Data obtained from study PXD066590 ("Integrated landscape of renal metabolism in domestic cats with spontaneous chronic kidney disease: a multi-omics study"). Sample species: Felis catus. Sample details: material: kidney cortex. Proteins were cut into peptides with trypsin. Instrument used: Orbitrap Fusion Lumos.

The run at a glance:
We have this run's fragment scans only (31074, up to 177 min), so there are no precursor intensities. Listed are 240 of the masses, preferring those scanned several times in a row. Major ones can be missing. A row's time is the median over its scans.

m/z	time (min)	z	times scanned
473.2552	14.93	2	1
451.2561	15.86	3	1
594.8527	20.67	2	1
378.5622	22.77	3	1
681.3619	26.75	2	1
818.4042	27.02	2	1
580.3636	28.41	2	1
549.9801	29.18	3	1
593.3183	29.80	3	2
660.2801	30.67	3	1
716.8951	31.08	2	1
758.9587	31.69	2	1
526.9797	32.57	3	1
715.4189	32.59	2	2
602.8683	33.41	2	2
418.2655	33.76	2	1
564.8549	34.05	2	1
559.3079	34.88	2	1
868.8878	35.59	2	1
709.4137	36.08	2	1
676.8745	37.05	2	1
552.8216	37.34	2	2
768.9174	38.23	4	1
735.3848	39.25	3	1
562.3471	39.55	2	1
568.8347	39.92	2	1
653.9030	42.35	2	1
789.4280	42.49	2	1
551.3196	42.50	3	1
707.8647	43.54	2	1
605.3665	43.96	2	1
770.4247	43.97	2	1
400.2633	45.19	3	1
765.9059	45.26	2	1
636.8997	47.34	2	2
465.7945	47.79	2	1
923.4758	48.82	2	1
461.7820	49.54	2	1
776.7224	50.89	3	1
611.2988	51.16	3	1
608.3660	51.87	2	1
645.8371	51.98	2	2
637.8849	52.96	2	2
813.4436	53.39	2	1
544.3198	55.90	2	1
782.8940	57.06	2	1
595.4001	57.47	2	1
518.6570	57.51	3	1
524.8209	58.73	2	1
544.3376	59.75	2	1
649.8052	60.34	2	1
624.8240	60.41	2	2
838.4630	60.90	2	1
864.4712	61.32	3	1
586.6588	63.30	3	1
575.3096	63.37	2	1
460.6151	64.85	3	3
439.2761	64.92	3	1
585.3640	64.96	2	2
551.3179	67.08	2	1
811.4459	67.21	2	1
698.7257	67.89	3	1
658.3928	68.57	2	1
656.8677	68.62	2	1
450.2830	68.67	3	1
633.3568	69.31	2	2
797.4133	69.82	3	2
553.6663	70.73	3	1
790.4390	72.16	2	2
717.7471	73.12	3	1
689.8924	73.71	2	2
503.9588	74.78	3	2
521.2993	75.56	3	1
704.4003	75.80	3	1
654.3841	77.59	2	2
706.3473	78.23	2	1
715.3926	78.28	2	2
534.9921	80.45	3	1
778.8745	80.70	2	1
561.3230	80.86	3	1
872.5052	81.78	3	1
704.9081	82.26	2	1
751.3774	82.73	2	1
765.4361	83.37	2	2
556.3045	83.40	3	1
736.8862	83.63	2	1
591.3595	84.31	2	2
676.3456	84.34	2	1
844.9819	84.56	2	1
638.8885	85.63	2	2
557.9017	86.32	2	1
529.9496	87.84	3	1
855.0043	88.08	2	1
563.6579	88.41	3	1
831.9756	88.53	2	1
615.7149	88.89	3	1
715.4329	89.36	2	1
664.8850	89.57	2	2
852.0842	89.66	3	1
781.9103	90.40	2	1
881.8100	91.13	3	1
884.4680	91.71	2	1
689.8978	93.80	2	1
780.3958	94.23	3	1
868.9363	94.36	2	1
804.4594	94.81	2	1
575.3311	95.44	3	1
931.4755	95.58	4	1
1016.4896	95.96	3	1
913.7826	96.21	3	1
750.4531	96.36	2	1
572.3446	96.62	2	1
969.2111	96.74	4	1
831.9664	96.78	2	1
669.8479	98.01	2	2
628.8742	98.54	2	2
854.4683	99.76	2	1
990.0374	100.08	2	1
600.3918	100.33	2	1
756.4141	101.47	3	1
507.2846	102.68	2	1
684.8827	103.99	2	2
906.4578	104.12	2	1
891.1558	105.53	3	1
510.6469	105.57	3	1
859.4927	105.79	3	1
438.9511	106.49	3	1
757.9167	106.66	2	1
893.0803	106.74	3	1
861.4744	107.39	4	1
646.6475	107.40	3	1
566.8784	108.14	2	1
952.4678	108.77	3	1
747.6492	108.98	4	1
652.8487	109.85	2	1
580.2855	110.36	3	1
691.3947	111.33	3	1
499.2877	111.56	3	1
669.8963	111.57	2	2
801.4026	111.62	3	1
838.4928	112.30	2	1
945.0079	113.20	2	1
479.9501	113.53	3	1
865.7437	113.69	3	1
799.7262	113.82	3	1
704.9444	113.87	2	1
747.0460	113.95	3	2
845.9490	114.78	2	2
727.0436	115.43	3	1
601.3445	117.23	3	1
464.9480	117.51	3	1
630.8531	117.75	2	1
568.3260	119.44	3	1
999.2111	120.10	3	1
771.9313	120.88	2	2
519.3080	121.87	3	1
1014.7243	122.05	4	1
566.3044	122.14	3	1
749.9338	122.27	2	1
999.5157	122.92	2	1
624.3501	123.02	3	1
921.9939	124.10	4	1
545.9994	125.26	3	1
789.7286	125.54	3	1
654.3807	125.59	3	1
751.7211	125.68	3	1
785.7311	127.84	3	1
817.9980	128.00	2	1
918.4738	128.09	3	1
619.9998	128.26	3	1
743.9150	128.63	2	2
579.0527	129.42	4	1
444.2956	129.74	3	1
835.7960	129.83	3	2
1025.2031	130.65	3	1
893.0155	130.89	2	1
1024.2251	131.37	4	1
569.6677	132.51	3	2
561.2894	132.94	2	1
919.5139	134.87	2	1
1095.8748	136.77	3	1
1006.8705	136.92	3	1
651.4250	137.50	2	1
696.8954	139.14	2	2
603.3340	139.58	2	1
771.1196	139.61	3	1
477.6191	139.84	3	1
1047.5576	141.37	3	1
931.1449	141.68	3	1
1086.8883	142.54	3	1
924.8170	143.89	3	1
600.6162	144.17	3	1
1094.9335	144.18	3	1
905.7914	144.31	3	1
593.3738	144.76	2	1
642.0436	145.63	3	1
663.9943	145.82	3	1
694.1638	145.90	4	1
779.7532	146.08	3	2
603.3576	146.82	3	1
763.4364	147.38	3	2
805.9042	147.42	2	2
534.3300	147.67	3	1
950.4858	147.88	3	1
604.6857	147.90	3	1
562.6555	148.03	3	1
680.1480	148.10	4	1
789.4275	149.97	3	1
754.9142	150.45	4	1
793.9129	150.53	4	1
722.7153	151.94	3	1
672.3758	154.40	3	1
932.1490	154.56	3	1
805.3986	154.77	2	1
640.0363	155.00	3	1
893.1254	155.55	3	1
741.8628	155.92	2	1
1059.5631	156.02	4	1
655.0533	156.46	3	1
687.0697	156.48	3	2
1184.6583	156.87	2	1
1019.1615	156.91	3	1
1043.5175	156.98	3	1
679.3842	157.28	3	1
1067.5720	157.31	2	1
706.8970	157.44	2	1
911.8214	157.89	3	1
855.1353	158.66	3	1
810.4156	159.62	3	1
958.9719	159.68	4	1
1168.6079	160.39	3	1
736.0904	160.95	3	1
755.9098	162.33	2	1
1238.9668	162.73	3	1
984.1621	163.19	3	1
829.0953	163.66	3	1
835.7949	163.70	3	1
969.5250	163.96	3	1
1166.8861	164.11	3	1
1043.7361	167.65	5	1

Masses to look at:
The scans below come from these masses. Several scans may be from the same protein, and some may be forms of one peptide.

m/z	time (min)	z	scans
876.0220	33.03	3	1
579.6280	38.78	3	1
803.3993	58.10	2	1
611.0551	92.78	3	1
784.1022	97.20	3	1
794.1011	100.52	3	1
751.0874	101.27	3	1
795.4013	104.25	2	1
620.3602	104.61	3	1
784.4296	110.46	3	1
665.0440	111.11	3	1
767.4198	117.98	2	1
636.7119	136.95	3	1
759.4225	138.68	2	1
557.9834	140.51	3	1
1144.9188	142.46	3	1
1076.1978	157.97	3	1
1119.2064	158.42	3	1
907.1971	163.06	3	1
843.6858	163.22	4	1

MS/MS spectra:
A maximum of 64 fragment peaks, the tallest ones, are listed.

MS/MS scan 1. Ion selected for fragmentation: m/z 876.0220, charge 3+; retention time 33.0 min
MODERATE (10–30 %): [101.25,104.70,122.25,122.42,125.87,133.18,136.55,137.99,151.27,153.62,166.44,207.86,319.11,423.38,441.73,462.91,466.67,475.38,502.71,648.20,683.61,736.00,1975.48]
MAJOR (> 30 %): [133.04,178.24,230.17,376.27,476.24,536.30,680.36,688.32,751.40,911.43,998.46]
Peptide call: [TMT6plex]-MDPDC[Carbamidomethyl]SC[Carbamidomethyl]ATGGSC[Carbamidomethyl]SC[Carbamidomethyl]AGSC[Carbamidomethyl]K[TMT6plex]
Probability: 90%
Protein: Metallothionein (A0ABI7W1D8)
Peak annotations: 376.27 is y1; 536.30 is y2; 680.36 is y4; 751.40 is y5; 911.43 is y6; 998.46 is y7; 476.24 is b2; 688.32 is b4; 319.11 is internal SC[Carbamidomethyl]A; 133.04 is C(cam) immonium; 230.17 is intact tag

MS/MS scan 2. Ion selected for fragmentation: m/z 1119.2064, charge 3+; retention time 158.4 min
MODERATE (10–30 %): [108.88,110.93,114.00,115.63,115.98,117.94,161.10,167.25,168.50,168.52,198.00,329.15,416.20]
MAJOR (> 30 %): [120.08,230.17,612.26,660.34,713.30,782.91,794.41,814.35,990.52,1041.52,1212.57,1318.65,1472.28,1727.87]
Peptide call: not identified

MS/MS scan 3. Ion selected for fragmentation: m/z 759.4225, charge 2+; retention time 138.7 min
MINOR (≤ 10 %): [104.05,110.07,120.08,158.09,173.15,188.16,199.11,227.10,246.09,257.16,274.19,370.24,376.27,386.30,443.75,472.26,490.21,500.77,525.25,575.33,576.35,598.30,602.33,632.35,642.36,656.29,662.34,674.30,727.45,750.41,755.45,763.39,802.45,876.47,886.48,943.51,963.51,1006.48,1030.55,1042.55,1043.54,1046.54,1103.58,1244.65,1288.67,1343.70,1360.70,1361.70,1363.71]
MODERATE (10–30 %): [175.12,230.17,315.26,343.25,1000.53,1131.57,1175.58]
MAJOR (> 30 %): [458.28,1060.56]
Peptide call: [TMT6plex]-IDPSIMGGMIVR
Probability: 99%
Protein: ATP synthase peripheral stalk subunit OSCP, mitochondrial (ATP5PO, A0ABI7YNG7)
Peak annotations: 175.12 is y1; 274.19 is y2; 575.33 is y5; 632.35 is y6; 763.39 is y7; 876.47 is y8; 963.51 is y9; 1060.56 is y10; 1175.58 is y11; 343.25 is b1; 458.28 is b2; 642.36 is b4; 755.45 is b5; 886.48 is b6; 943.51 is b7; 1000.53 is b8; 1131.57 is b9; 1244.65 is b10; 158.09 is y1-17; 257.16 is y2-17; 370.24 is y3-17; 1042.55 is y10-18; 1043.54 is y10-17; 315.26 is a1; 727.45 is a5; 1103.58 is a9; 750.41 is p-18^2; 246.09 is internal MGG; 104.05 is M immonium; 230.17 is intact tag

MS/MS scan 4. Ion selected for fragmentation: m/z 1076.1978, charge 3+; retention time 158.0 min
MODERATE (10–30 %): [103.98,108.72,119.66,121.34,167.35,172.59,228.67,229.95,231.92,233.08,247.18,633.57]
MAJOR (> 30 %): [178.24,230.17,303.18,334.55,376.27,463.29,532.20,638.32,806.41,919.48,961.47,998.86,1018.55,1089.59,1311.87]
Peptide call: [TMT6plex]-YMNPAIVAPDGFDIIDMTAGGQITSDQR at M+1
Probability: 90%
Protein: IQ motif containing GTPase activating protein 2 (IQGAP2, A0ABI7Z515)
Peak annotations: 303.18 is y2; 961.47 is y9; 638.32 is b3; 806.41 is b5; 919.48 is b6; 1018.55 is b7; 1089.59 is b8; 532.20 is internal PDGFD; 230.17 is intact tag

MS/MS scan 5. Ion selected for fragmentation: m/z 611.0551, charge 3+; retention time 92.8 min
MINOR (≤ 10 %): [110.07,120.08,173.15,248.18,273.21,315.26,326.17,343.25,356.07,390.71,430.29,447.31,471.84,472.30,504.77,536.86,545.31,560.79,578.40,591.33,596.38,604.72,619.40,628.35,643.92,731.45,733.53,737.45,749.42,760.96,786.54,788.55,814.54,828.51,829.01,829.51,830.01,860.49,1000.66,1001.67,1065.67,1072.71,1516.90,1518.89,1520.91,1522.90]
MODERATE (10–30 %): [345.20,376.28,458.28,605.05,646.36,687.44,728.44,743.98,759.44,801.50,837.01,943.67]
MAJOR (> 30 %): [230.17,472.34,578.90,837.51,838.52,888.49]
Peptide call: [TMT6plex]-DLSTIEPLK[TMT6plex]K[TMT6plex]
Probability: 50%
Not ruled out: [TMT6plex]-DISTLEPLK[TMT6plex]K[TMT6plex] (confidence 50%)
Mass alone cannot separate the I and L versions.
Protein: Acidic leucine-rich nuclear phosphoprotein 32 family member (ANP32A, A0ABI7Z2A4)
Peak annotations for the leading candidate: 376.28 is y1; 733.53 is y2; 943.67 is y4; 472.34 is y4^2; 1072.71 is y5; 536.86 is y5^2; 643.92 is y7^2; 687.44 is y8^2; 743.98 is y9^2; 345.20 is b1; 458.28 is b2; 545.31 is b3; 646.36 is b4; 759.44 is b5; 888.49 is b6; 728.44 is b9^2; 628.35 is b4-18; 430.29 is a2; 731.45 is a5; 860.49 is a6; 605.05 is p-18^3; 230.17 is intact tag

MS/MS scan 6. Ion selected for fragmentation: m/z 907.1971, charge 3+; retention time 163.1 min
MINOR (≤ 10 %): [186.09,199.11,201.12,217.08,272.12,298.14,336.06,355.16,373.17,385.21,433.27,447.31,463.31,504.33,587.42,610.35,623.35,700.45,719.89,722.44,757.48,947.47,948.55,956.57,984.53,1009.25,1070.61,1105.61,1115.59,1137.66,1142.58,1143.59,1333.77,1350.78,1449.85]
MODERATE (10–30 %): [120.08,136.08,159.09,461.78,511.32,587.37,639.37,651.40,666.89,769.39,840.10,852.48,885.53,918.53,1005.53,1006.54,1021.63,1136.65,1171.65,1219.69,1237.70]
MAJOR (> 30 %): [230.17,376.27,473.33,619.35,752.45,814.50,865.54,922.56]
Peptide call: [TMT6plex]-VFYLLGVDTLVVTNAAGGLNPK[TMT6plex]
Probability: 99%
Protein: Purine nucleoside phosphorylase (PNP, A0ABI7XWD4)
Peak annotations: 376.27 is y1; 473.33 is y2; 587.37 is y3; 700.45 is y4; 757.48 is y5; 814.50 is y6; 885.53 is y7; 956.57 is y8; 1070.61 is y9; 1171.65 is y10; 639.37 is b3; 752.45 is b4; 865.54 is b5; 922.56 is b6; 1021.63 is b7; 1136.65 is b8; 1237.70 is b9; 1350.78 is b10; 1449.85 is b11; 1219.69 is b9-18; 186.09 is internal NA; 201.12 is internal VT; 217.08 is internal DT; 272.12 is internal GVD; 373.17 is internal GVDT; 385.21 is internal LGVD; 120.08 is F immonium; 136.08 is Y immonium; 230.17 is intact tag

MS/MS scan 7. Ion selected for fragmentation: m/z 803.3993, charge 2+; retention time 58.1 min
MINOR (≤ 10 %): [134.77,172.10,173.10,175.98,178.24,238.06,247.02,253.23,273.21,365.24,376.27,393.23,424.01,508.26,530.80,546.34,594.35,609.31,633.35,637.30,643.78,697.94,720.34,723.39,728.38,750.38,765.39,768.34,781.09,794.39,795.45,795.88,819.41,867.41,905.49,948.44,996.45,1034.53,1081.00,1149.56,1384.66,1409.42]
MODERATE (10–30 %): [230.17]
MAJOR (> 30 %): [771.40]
Peptide call: [TMT6plex]-YDEMVESM[Oxidation]K[TMT6plex]
Probability: 85%
Not ruled out: [TMT6plex]-YDEM[Oxidation]VESMK[TMT6plex] (confidence 10%)
Localization is not certain.
Protein: 14-3-3 domain-containing protein (YWHAE, A0ABI8AMK1)
Peak annotations for the leading candidate: 376.27 is y1; 393.23 is b1; 508.26 is b2; 637.30 is b3; 768.34 is b4; 867.41 is b5; 996.45 is b6; 546.34 is y3-64; 905.49 is y6-64; 1034.53 is y7-64; 1149.56 is y8-64; 365.24 is a1; 609.31 is a3; 771.40 is p-64^2; 794.39 is p-18^2; 230.17 is intact tag

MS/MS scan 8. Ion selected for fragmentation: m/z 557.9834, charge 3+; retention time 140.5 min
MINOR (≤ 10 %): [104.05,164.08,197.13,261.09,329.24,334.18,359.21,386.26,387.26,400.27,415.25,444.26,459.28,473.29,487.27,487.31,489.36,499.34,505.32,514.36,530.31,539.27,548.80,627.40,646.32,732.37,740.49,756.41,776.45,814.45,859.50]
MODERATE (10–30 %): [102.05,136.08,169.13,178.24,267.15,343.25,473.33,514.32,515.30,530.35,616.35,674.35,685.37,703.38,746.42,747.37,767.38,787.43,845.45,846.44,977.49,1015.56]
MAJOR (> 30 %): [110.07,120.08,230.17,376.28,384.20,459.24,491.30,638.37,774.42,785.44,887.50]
Peptide call: [TMT6plex]-LGDTSAIFFDK[TMT6plex]
Probability: 99%
Protein: Ig-like domain-containing protein (HLA-DMA, A0ABI8AIG2)
Peak annotations: 376.28 is y1; 491.30 is y2; 638.37 is y3; 785.44 is y4; 343.25 is b1; 400.27 is b2; 515.30 is b3; 616.35 is b4; 703.38 is b5; 774.42 is b6; 887.50 is b7; 473.29 is y2-18; 685.37 is b5-18; 756.41 is b6-18; 487.31 is a3; 746.42 is a6; 859.50 is a7; 120.08 is F immonium; 230.17 is intact tag

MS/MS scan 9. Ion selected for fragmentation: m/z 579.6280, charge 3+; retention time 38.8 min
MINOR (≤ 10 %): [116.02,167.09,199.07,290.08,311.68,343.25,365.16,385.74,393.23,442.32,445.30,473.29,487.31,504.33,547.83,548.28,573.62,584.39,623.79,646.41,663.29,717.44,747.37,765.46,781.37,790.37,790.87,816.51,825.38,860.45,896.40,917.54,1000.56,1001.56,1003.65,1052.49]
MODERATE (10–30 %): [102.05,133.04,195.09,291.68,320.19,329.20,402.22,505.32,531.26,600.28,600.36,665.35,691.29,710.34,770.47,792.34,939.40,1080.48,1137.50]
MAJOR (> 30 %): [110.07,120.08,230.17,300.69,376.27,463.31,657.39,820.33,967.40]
Peptide call: [TMT6plex]-GDEC[Carbamidomethyl]EFLGHSK[TMT6plex]
Probability: 99%
Protein: Elongation factor Tu (TUFM, A0ABI7Z494)
Peak annotations: 376.27 is y1; 463.31 is y2; 600.36 is y3; 300.69 is y3^2; 657.39 is y4; 329.20 is y4^2; 770.47 is y5; 385.74 is y5^2; 917.54 is y6; 402.22 is b2; 531.26 is b3; 691.29 is b4; 820.33 is b5; 967.40 is b6; 1080.48 is b7; 1137.50 is b8; 445.30 is y2-18; 291.68 is y3-18^2; 320.19 is y4-18^2; 663.29 is a4; 792.34 is a5; 939.40 is a6; 1052.49 is a7; 573.62 is p-18^3; 167.09 is internal GH-28; 195.09 is internal GH; 290.08 is internal EC[Carbamidomethyl]; 102.05 is E immonium; 110.07 is H immonium; 120.08 is F immonium; 133.04 is C(cam) immonium; 230.17 is intact tag

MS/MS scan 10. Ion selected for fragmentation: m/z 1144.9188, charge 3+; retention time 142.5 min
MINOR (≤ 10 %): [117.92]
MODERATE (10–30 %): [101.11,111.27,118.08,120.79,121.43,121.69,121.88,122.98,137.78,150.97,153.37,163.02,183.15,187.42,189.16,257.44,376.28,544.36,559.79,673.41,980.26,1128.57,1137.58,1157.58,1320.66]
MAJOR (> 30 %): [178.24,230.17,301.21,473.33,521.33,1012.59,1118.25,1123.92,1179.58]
Peptide call: [TMT6plex]-ATFM[Oxidation]VGSYGPRPEEYEFLTPIEEAPK[TMT6plex]
Probability: 90%
Protein: Rho GDP dissociation inhibitor beta (ARHGDIB, A0ABI7ZW65)
Peak annotations: 376.28 is y1; 473.33 is y2; 544.36 is y3; 673.41 is y4; 1012.59 is y7; 301.21 is b1; 521.33 is a3; 230.17 is intact tag

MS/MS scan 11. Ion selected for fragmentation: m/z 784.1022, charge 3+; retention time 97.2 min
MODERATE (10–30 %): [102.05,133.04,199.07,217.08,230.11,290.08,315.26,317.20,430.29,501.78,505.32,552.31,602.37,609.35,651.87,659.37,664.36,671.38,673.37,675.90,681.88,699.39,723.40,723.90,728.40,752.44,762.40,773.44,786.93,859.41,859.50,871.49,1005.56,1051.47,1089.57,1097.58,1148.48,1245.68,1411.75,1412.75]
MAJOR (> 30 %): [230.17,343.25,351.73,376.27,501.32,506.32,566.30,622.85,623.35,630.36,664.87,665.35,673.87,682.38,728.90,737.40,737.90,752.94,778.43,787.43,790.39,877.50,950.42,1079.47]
Peptide call: [TMT6plex]-K[TMT6plex]DNGEELTQVLC[Carbamidomethyl]EK[TMT6plex]
Probability: 99%
Protein: CD34 molecule (CD34, A0ABI7W8G8)
Peak annotations: 376.27 is y1; 505.32 is y2; 665.35 is y3; 778.43 is y4; 877.50 is y5; 1005.56 is y6; 351.73 is b2^2; 501.78 is b5^2; 566.30 is b6^2; 622.85 is b7^2; 673.37 is b8^2; 737.40 is b9^2; 786.93 is b10^2; 1089.57 is y7-17; 664.36 is b8-18^2; 728.40 is b9-18^2; 102.05 is E immonium; 133.04 is C(cam) immonium; 230.17 is intact tag; 623.35 is b7^2 isotope; 664.87 is b8-18^2 isotope; 737.90 is b9^2 isotope

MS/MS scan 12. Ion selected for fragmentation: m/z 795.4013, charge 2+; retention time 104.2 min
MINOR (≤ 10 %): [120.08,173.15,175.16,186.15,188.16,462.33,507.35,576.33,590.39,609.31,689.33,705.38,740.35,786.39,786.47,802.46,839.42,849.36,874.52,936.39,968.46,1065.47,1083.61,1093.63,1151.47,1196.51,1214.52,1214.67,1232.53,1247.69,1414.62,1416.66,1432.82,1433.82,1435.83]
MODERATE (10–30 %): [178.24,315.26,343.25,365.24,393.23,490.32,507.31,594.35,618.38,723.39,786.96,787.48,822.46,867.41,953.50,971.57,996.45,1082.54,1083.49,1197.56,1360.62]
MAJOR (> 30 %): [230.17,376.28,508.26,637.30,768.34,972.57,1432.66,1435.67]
Compared with scan 7, the neutral mass is about 16.00 Da lighter. Recurring here: scan 7's b1, b2, b3, b4, b5, b6 and y1.
Peptide call: [TMT6plex]-YDEMVESMK[TMT6plex]
Probability: 99%
Protein: 14-3-3 domain-containing protein (YWHAE, A0ABI8AMK1)
Peak annotations: 376.28 is y1; 507.31 is y2; 594.35 is y3; 723.39 is y4; 822.46 is y5; 953.50 is y6; 1082.54 is y7; 1197.56 is y8; 393.23 is b1; 508.26 is b2; 637.30 is b3; 768.34 is b4; 867.41 is b5; 996.45 is b6; 1083.49 is b7; 1214.52 is b8; 576.33 is y3-18; 705.38 is y4-18; 1065.47 is b7-18; 1196.51 is b8-18; 365.24 is a1; 609.31 is a3; 740.35 is a4; 839.42 is a5; 968.46 is a6; 786.39 is p-18^2; 230.17 is intact tag

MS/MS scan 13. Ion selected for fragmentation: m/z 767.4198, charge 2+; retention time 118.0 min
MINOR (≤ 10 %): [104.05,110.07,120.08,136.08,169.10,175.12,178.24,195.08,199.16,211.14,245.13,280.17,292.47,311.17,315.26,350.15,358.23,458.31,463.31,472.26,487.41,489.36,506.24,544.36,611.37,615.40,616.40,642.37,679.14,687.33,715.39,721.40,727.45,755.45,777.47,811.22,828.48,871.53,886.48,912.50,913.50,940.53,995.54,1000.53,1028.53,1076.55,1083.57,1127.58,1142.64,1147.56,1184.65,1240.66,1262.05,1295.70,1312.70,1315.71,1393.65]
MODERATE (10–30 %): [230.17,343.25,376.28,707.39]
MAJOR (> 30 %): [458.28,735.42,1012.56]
Against scan 3, the neutral mass is about 15.99 Da heavier. Recurring here: that scan's b1, b2, b4, b5, b6, b8 and y1. Shifted by that mass: scan 3's b9 to 1147.56, y10 to 1076.55.
Peptide call: [TMT6plex]-IDPSIMGGM[Oxidation]IVR
Probability: 99%
Protein: ATP synthase peripheral stalk subunit OSCP, mitochondrial (ATP5PO, A0ABI7YNG7)
Peak annotations: 175.12 is y1; 1076.55 is y10; 343.25 is b1; 458.28 is b2; 642.37 is b4; 755.45 is b5; 886.48 is b6; 1000.53 is b8; 1147.56 is b9; 715.39 is y7-64; 828.48 is y8-64; 1012.56 is y10-64; 1127.58 is y11-64; 1083.57 is b9-64; 315.26 is a1; 727.45 is a5; 735.42 is p-64^2; 104.05 is M immonium; 230.17 is intact tag

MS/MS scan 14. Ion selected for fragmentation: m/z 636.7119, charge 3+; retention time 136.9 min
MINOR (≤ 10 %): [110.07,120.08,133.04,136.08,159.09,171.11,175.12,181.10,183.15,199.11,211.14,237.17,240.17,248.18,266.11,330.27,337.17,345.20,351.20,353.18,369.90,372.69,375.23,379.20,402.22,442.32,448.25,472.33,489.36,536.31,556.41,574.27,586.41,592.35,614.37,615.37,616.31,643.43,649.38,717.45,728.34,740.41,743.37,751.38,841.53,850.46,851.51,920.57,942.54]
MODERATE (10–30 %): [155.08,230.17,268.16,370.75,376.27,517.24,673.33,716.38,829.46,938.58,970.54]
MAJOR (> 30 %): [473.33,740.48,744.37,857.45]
Peptide call: [TMT6plex]-GDDVGALLPTPGLPK[TMT6plex]
Probability: 99%
Protein: IgG receptor FcRn large subunit p51 (FCGRT, A0ABI7ZP68)
Peak annotations: 376.27 is y1; 473.33 is y2; 237.17 is y2^2; 586.41 is y3; 643.43 is y4; 740.48 is y5; 370.75 is y5^2; 841.53 is y6; 938.58 is y7; 402.22 is b2; 517.24 is b3; 616.31 is b4; 673.33 is b5; 744.37 is b6; 857.45 is b7; 970.54 is b8; 920.57 is y7-18; 716.38 is a6; 829.46 is a7; 942.54 is a8; 155.08 is internal PG; 171.11 is internal GL; 181.10 is internal PT-18; 183.15 is internal LP-28; 199.11 is internal PT; 211.14 is internal LP; 268.16 is internal PGL; 353.18 is internal PTPG; 230.17 is intact tag

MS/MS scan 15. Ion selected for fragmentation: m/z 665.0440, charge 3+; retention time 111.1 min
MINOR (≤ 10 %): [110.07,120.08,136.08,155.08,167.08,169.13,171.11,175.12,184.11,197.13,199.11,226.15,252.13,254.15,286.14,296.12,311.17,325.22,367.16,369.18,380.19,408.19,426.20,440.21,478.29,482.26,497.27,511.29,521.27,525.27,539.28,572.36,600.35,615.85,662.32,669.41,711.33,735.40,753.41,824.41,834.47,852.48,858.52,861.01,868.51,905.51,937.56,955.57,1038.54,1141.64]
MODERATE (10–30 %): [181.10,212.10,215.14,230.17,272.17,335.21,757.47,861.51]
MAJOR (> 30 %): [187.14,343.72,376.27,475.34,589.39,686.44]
Peptide call: TLLGDGPVVADPTAPNVK[TMT6plex]
Probability: 99%
Protein: Rho GDP dissociation inhibitor beta (ARHGDIB, A0ABI7ZW65)
Peak annotations: 376.27 is y1; 475.34 is y2; 589.39 is y3; 686.44 is y4; 343.72 is y4^2; 757.47 is y5; 858.52 is y6; 955.57 is y7; 478.29 is y7^2; 1141.64 is y9; 215.14 is b2; 753.41 is b8; 852.48 is b9; 1038.54 is b11; 572.36 is y3-17; 669.41 is y4-17; 335.21 is y4-17^2; 937.56 is y7-18; 197.13 is b2-18; 482.26 is b5-18; 539.28 is b6-18; 735.40 is b8-18; 834.47 is b9-18; 905.51 is b10-18; 187.14 is a2; 155.08 is internal GP; 171.11 is internal LG; 181.10 is internal PT-18; 184.11 is internal PN-28; 199.11 is internal PT; 212.10 is internal PN; 254.15 is internal GPV; 286.14 is internal LGD; 311.17 is internal PNV; 369.18 is internal DGPV; 230.17 is intact tag

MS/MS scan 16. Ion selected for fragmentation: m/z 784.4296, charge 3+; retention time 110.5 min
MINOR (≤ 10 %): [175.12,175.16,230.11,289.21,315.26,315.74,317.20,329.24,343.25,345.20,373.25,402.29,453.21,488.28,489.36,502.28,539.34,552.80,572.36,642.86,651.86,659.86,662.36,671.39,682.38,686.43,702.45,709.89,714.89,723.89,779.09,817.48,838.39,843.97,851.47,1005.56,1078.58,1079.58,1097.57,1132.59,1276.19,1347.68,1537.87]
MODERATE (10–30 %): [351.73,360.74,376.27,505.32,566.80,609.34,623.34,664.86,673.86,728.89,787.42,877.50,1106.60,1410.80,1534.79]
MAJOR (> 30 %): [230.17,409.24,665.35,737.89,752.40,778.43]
Against scan 11, the neutral mass is about 0.98 Da heavier. The peaks in common include that scan's b2^2, y1, y2, y3, y4, y5 and y6. Moved by the same mass, divided by the ion's charge: that scan's b5^2 to 502.28, b6^2 to 566.80, b7^2 to 623.34, b8^2 to 673.86, b9^2 to 737.89.
Peptide call: [TMT6plex]-K[TMT6plex]DN[Deamidated]GEELTQVLC[Carbamidomethyl]EK[TMT6plex]
Probability: 99%
Protein: CD34 molecule (CD34, A0ABI7W8G8)
Peak annotations: 376.27 is y1; 505.32 is y2; 665.35 is y3; 778.43 is y4; 877.50 is y5; 1005.56 is y6; 1106.60 is y7; 1534.79 is y11; 702.45 is b2; 351.73 is b2^2; 817.48 is b3; 409.24 is b3^2; 502.28 is b5^2; 1132.59 is b6; 566.80 is b6^2; 623.34 is b7^2; 673.86 is b8^2; 737.89 is b9^2; 787.42 is b10^2; 843.97 is b11^2; 664.86 is b8-18^2; 728.89 is b9-18^2; 230.11 is internal TQ; 230.17 is intact tag

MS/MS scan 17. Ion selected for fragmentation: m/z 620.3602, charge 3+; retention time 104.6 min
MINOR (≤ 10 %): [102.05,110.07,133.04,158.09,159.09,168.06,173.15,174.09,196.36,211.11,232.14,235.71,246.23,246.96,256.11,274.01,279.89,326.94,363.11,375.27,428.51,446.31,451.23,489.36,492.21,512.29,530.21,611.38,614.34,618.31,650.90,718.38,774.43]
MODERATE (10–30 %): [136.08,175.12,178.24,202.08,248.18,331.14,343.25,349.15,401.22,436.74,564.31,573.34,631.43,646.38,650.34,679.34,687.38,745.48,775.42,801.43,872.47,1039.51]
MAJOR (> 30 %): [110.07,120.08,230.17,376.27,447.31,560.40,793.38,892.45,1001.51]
Peptide call: [TMT6plex]-LTENNAELNALAK[TMT6plex]
Probability: 99%
Protein: Carboxypeptidase B (CPB1, A0ABI7YFZ8)
Peak annotations: 376.27 is y1; 447.31 is y2; 560.40 is y3; 631.43 is y4; 745.48 is y5; 343.25 is b1; 573.34 is b3; 687.38 is b4; 801.43 is b5; 872.47 is b6; 1001.51 is b7; 102.05 is E immonium; 230.17 is intact tag

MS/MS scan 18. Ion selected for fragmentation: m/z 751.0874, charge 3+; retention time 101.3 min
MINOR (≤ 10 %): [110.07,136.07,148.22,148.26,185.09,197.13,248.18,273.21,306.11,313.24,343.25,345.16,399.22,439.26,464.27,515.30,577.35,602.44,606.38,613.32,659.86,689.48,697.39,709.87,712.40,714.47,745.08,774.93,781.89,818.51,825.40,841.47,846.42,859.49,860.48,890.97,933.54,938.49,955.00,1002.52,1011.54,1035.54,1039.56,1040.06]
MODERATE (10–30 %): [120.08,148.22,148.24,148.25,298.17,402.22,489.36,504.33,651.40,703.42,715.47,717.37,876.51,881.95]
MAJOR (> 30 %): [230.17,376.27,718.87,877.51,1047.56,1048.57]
Peptide call: [TMT6plex]-LQEMDK[TMT6plex]DDESLIK[TMT6plex]
Probability: 99%
Protein: Rho GDP dissociation inhibitor beta (ARHGDIB, A0ABI7ZW65)
Peak annotations: 376.27 is y1; 489.36 is y2; 602.44 is y3; 689.48 is y4; 818.51 is y5; 933.54 is y6; 1048.57 is y7; 703.42 is y8^2; 890.97 is y11^2; 955.00 is y12^2; 343.25 is b1; 846.42 is b5; 659.86 is b7^2; 717.37 is b8^2; 781.89 is b9^2; 825.40 is b10^2; 881.95 is b11^2; 938.49 is b12^2; 745.08 is p-18^3; 230.17 is intact tag

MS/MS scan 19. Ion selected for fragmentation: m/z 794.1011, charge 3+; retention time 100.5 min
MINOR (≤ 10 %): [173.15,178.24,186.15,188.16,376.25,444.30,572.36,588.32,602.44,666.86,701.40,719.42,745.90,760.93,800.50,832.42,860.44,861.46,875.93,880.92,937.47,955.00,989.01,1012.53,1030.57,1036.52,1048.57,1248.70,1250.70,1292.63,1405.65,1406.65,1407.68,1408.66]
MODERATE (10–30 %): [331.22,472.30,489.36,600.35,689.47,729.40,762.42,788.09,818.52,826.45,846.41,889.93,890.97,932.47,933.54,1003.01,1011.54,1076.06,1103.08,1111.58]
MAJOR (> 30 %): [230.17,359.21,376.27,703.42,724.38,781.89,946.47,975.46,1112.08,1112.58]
Against scan 18, the neutral mass is about 129.04 Da heavier. Shared peaks include scan 18's y3, y4, y5, y6, y7, y8^2, y11^2 and y12^2. Moved by the same mass, divided by the ion's charge: that scan's b1 to 472.30 (b2 here), b5 to 975.46 (b6 here), b7^2 to 724.38 (b8^2 here), b8^2 to 781.89 (b9^2 here), b9^2 to 846.41 (b10^2 here).
Peptide call: [TMT6plex]-ELQEMDK[TMT6plex]DDESLIK[TMT6plex]
Probability: 99%
Protein: Rho GDP dissociation inhibitor beta (ARHGDIB, A0ABI7ZW65)
Peak annotations: 376.27 is y1; 489.36 is y2; 602.44 is y3; 689.47 is y4; 818.52 is y5; 933.54 is y6; 1048.57 is y7; 703.42 is y8^2; 760.93 is y9^2; 826.45 is y10^2; 890.97 is y11^2; 955.00 is y12^2; 1011.54 is y13^2; 359.21 is b1; 472.30 is b2; 600.35 is b3; 729.40 is b4; 860.44 is b5; 975.46 is b6; 666.86 is b7^2; 724.38 is b8^2; 781.89 is b9^2; 846.41 is b10^2; 889.93 is b11^2; 946.47 is b12^2; 1003.01 is b13^2; 800.50 is y5-18; 880.92 is b11-18^2; 937.47 is b12-18^2; 331.22 is a1; 444.30 is a2; 572.36 is a3; 701.40 is a4; 788.09 is p-18^3; 588.32 is internal DK[TMT6plex]D; 230.17 is intact tag

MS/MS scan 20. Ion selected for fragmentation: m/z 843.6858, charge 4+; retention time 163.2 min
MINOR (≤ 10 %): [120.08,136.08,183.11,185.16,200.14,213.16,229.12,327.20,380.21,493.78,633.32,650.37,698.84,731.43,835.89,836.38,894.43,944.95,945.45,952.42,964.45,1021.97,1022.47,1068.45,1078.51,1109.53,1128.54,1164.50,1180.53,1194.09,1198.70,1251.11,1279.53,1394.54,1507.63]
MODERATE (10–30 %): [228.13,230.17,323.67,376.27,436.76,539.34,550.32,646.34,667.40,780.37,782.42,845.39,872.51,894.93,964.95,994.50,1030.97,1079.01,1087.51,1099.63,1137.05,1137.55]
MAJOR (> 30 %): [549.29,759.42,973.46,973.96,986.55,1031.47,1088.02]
Peptide call: [TMT6plex]-GFDPLLNLVLDGTVEYMRDPDDQYK[TMT6plex]
Probability: 99%
Protein: LSM7 homolog, U6 small nuclear RNA and mRNA degradation associated (LSM7, A0ABI7YHN9)
Peak annotations: 376.27 is y1; 539.34 is y2; 667.40 is y3; 782.42 is y4; 994.50 is y6; 1109.53 is y7; 633.32 is y8^2; 698.84 is y9^2; 780.37 is y10^2; 894.43 is y12^2; 944.95 is y13^2; 973.46 is y14^2; 1030.97 is y15^2; 1087.51 is y16^2; 1137.05 is y17^2; 549.29 is b3; 646.34 is b4; 759.42 is b5; 872.51 is b6; 986.55 is b7; 1099.63 is b8; 1198.70 is b9; 650.37 is y3-17; 835.89 is y11-18^2; 836.38 is y11-17^2; 964.45 is y14-18^2; 964.95 is y14-17^2; 1021.97 is y15-18^2; 1022.47 is y15-17^2; 1078.51 is y16-18^2; 1079.01 is y16-17^2; 1128.54 is y17-17^2; 731.43 is a5; 185.16 is internal LV-28; 200.14 is internal LN-28; 213.16 is internal LV; 228.13 is internal LN; 229.12 is internal LD; 327.20 is internal NLV; 120.08 is F immonium; 136.08 is Y immonium; 230.17 is intact tag; 894.93 is y12^2 isotope; 945.45 is y13^2 isotope; 973.96 is y14^2 isotope; 1031.47 is y15^2 isotope; 1088.02 is y16^2 isotope; 1137.55 is y17^2 isotope

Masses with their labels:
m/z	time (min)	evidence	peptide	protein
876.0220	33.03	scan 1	[TMT6plex]-MDPDC[Carbamidomethyl]SC[Carbamidomethyl]ATGGSC[Carbamidomethyl]SC[Carbamidomethyl]AGSC[Carbamidomethyl]K[TMT6plex]	Metallothionein (A0ABI7W1D8)
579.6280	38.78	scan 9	[TMT6plex]-GDEC[Carbamidomethyl]EFLGHSK[TMT6plex]	TUFM
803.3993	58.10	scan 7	[TMT6plex]-YDEMVESM[Oxidation]K[TMT6plex] (site uncertain)	YWHAE
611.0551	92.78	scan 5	[TMT6plex]-DLSTIEPLK[TMT6plex]K[TMT6plex] (I or L uncertain)	ANP32A
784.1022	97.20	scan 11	[TMT6plex]-K[TMT6plex]DNGEELTQVLC[Carbamidomethyl]EK[TMT6plex]	CD34
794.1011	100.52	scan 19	[TMT6plex]-ELQEMDK[TMT6plex]DDESLIK[TMT6plex]	ARHGDIB
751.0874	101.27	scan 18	[TMT6plex]-LQEMDK[TMT6plex]DDESLIK[TMT6plex]	ARHGDIB
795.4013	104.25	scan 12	[TMT6plex]-YDEMVESMK[TMT6plex]	YWHAE
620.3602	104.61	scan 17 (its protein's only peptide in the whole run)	[TMT6plex]-LTENNAELNALAK[TMT6plex]	CPB1 (rests on one peptide)
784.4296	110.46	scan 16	[TMT6plex]-K[TMT6plex]DN[Deamidated]GEELTQVLC[Carbamidomethyl]EK[TMT6plex]	CD34
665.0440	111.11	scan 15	TLLGDGPVVADPTAPNVK[TMT6plex]	ARHGDIB
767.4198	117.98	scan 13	[TMT6plex]-IDPSIMGGM[Oxidation]IVR	ATP5PO
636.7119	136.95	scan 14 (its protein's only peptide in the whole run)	[TMT6plex]-GDDVGALLPTPGLPK[TMT6plex]	FCGRT (rests on one peptide)
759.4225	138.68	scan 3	[TMT6plex]-IDPSIMGGMIVR	ATP5PO
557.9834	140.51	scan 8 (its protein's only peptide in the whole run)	[TMT6plex]-LGDTSAIFFDK[TMT6plex]	HLA-DMA (rests on one peptide)
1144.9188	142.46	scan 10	[TMT6plex]-ATFM[Oxidation]VGSYGPRPEEYEFLTPIEEAPK[TMT6plex]	ARHGDIB
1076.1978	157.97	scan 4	[TMT6plex]-YMNPAIVAPDGFDIIDMTAGGQITSDQR at M+1	IQGAP2
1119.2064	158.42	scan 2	no label	-
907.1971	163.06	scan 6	[TMT6plex]-VFYLLGVDTLVVTNAAGGLNPK[TMT6plex]	PNP
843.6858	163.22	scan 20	[TMT6plex]-GFDPLLNLVLDGTVEYMRDPDDQYK[TMT6plex]	LSM7

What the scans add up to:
- Scans 10, 15, 18 and 19: 4 peptides of Rho GDP dissociation inhibitor beta (ARHGDIB, A0ABI7ZW65). These scans cover residues 72-85, 89-106 and 177-202 of its 239 residues.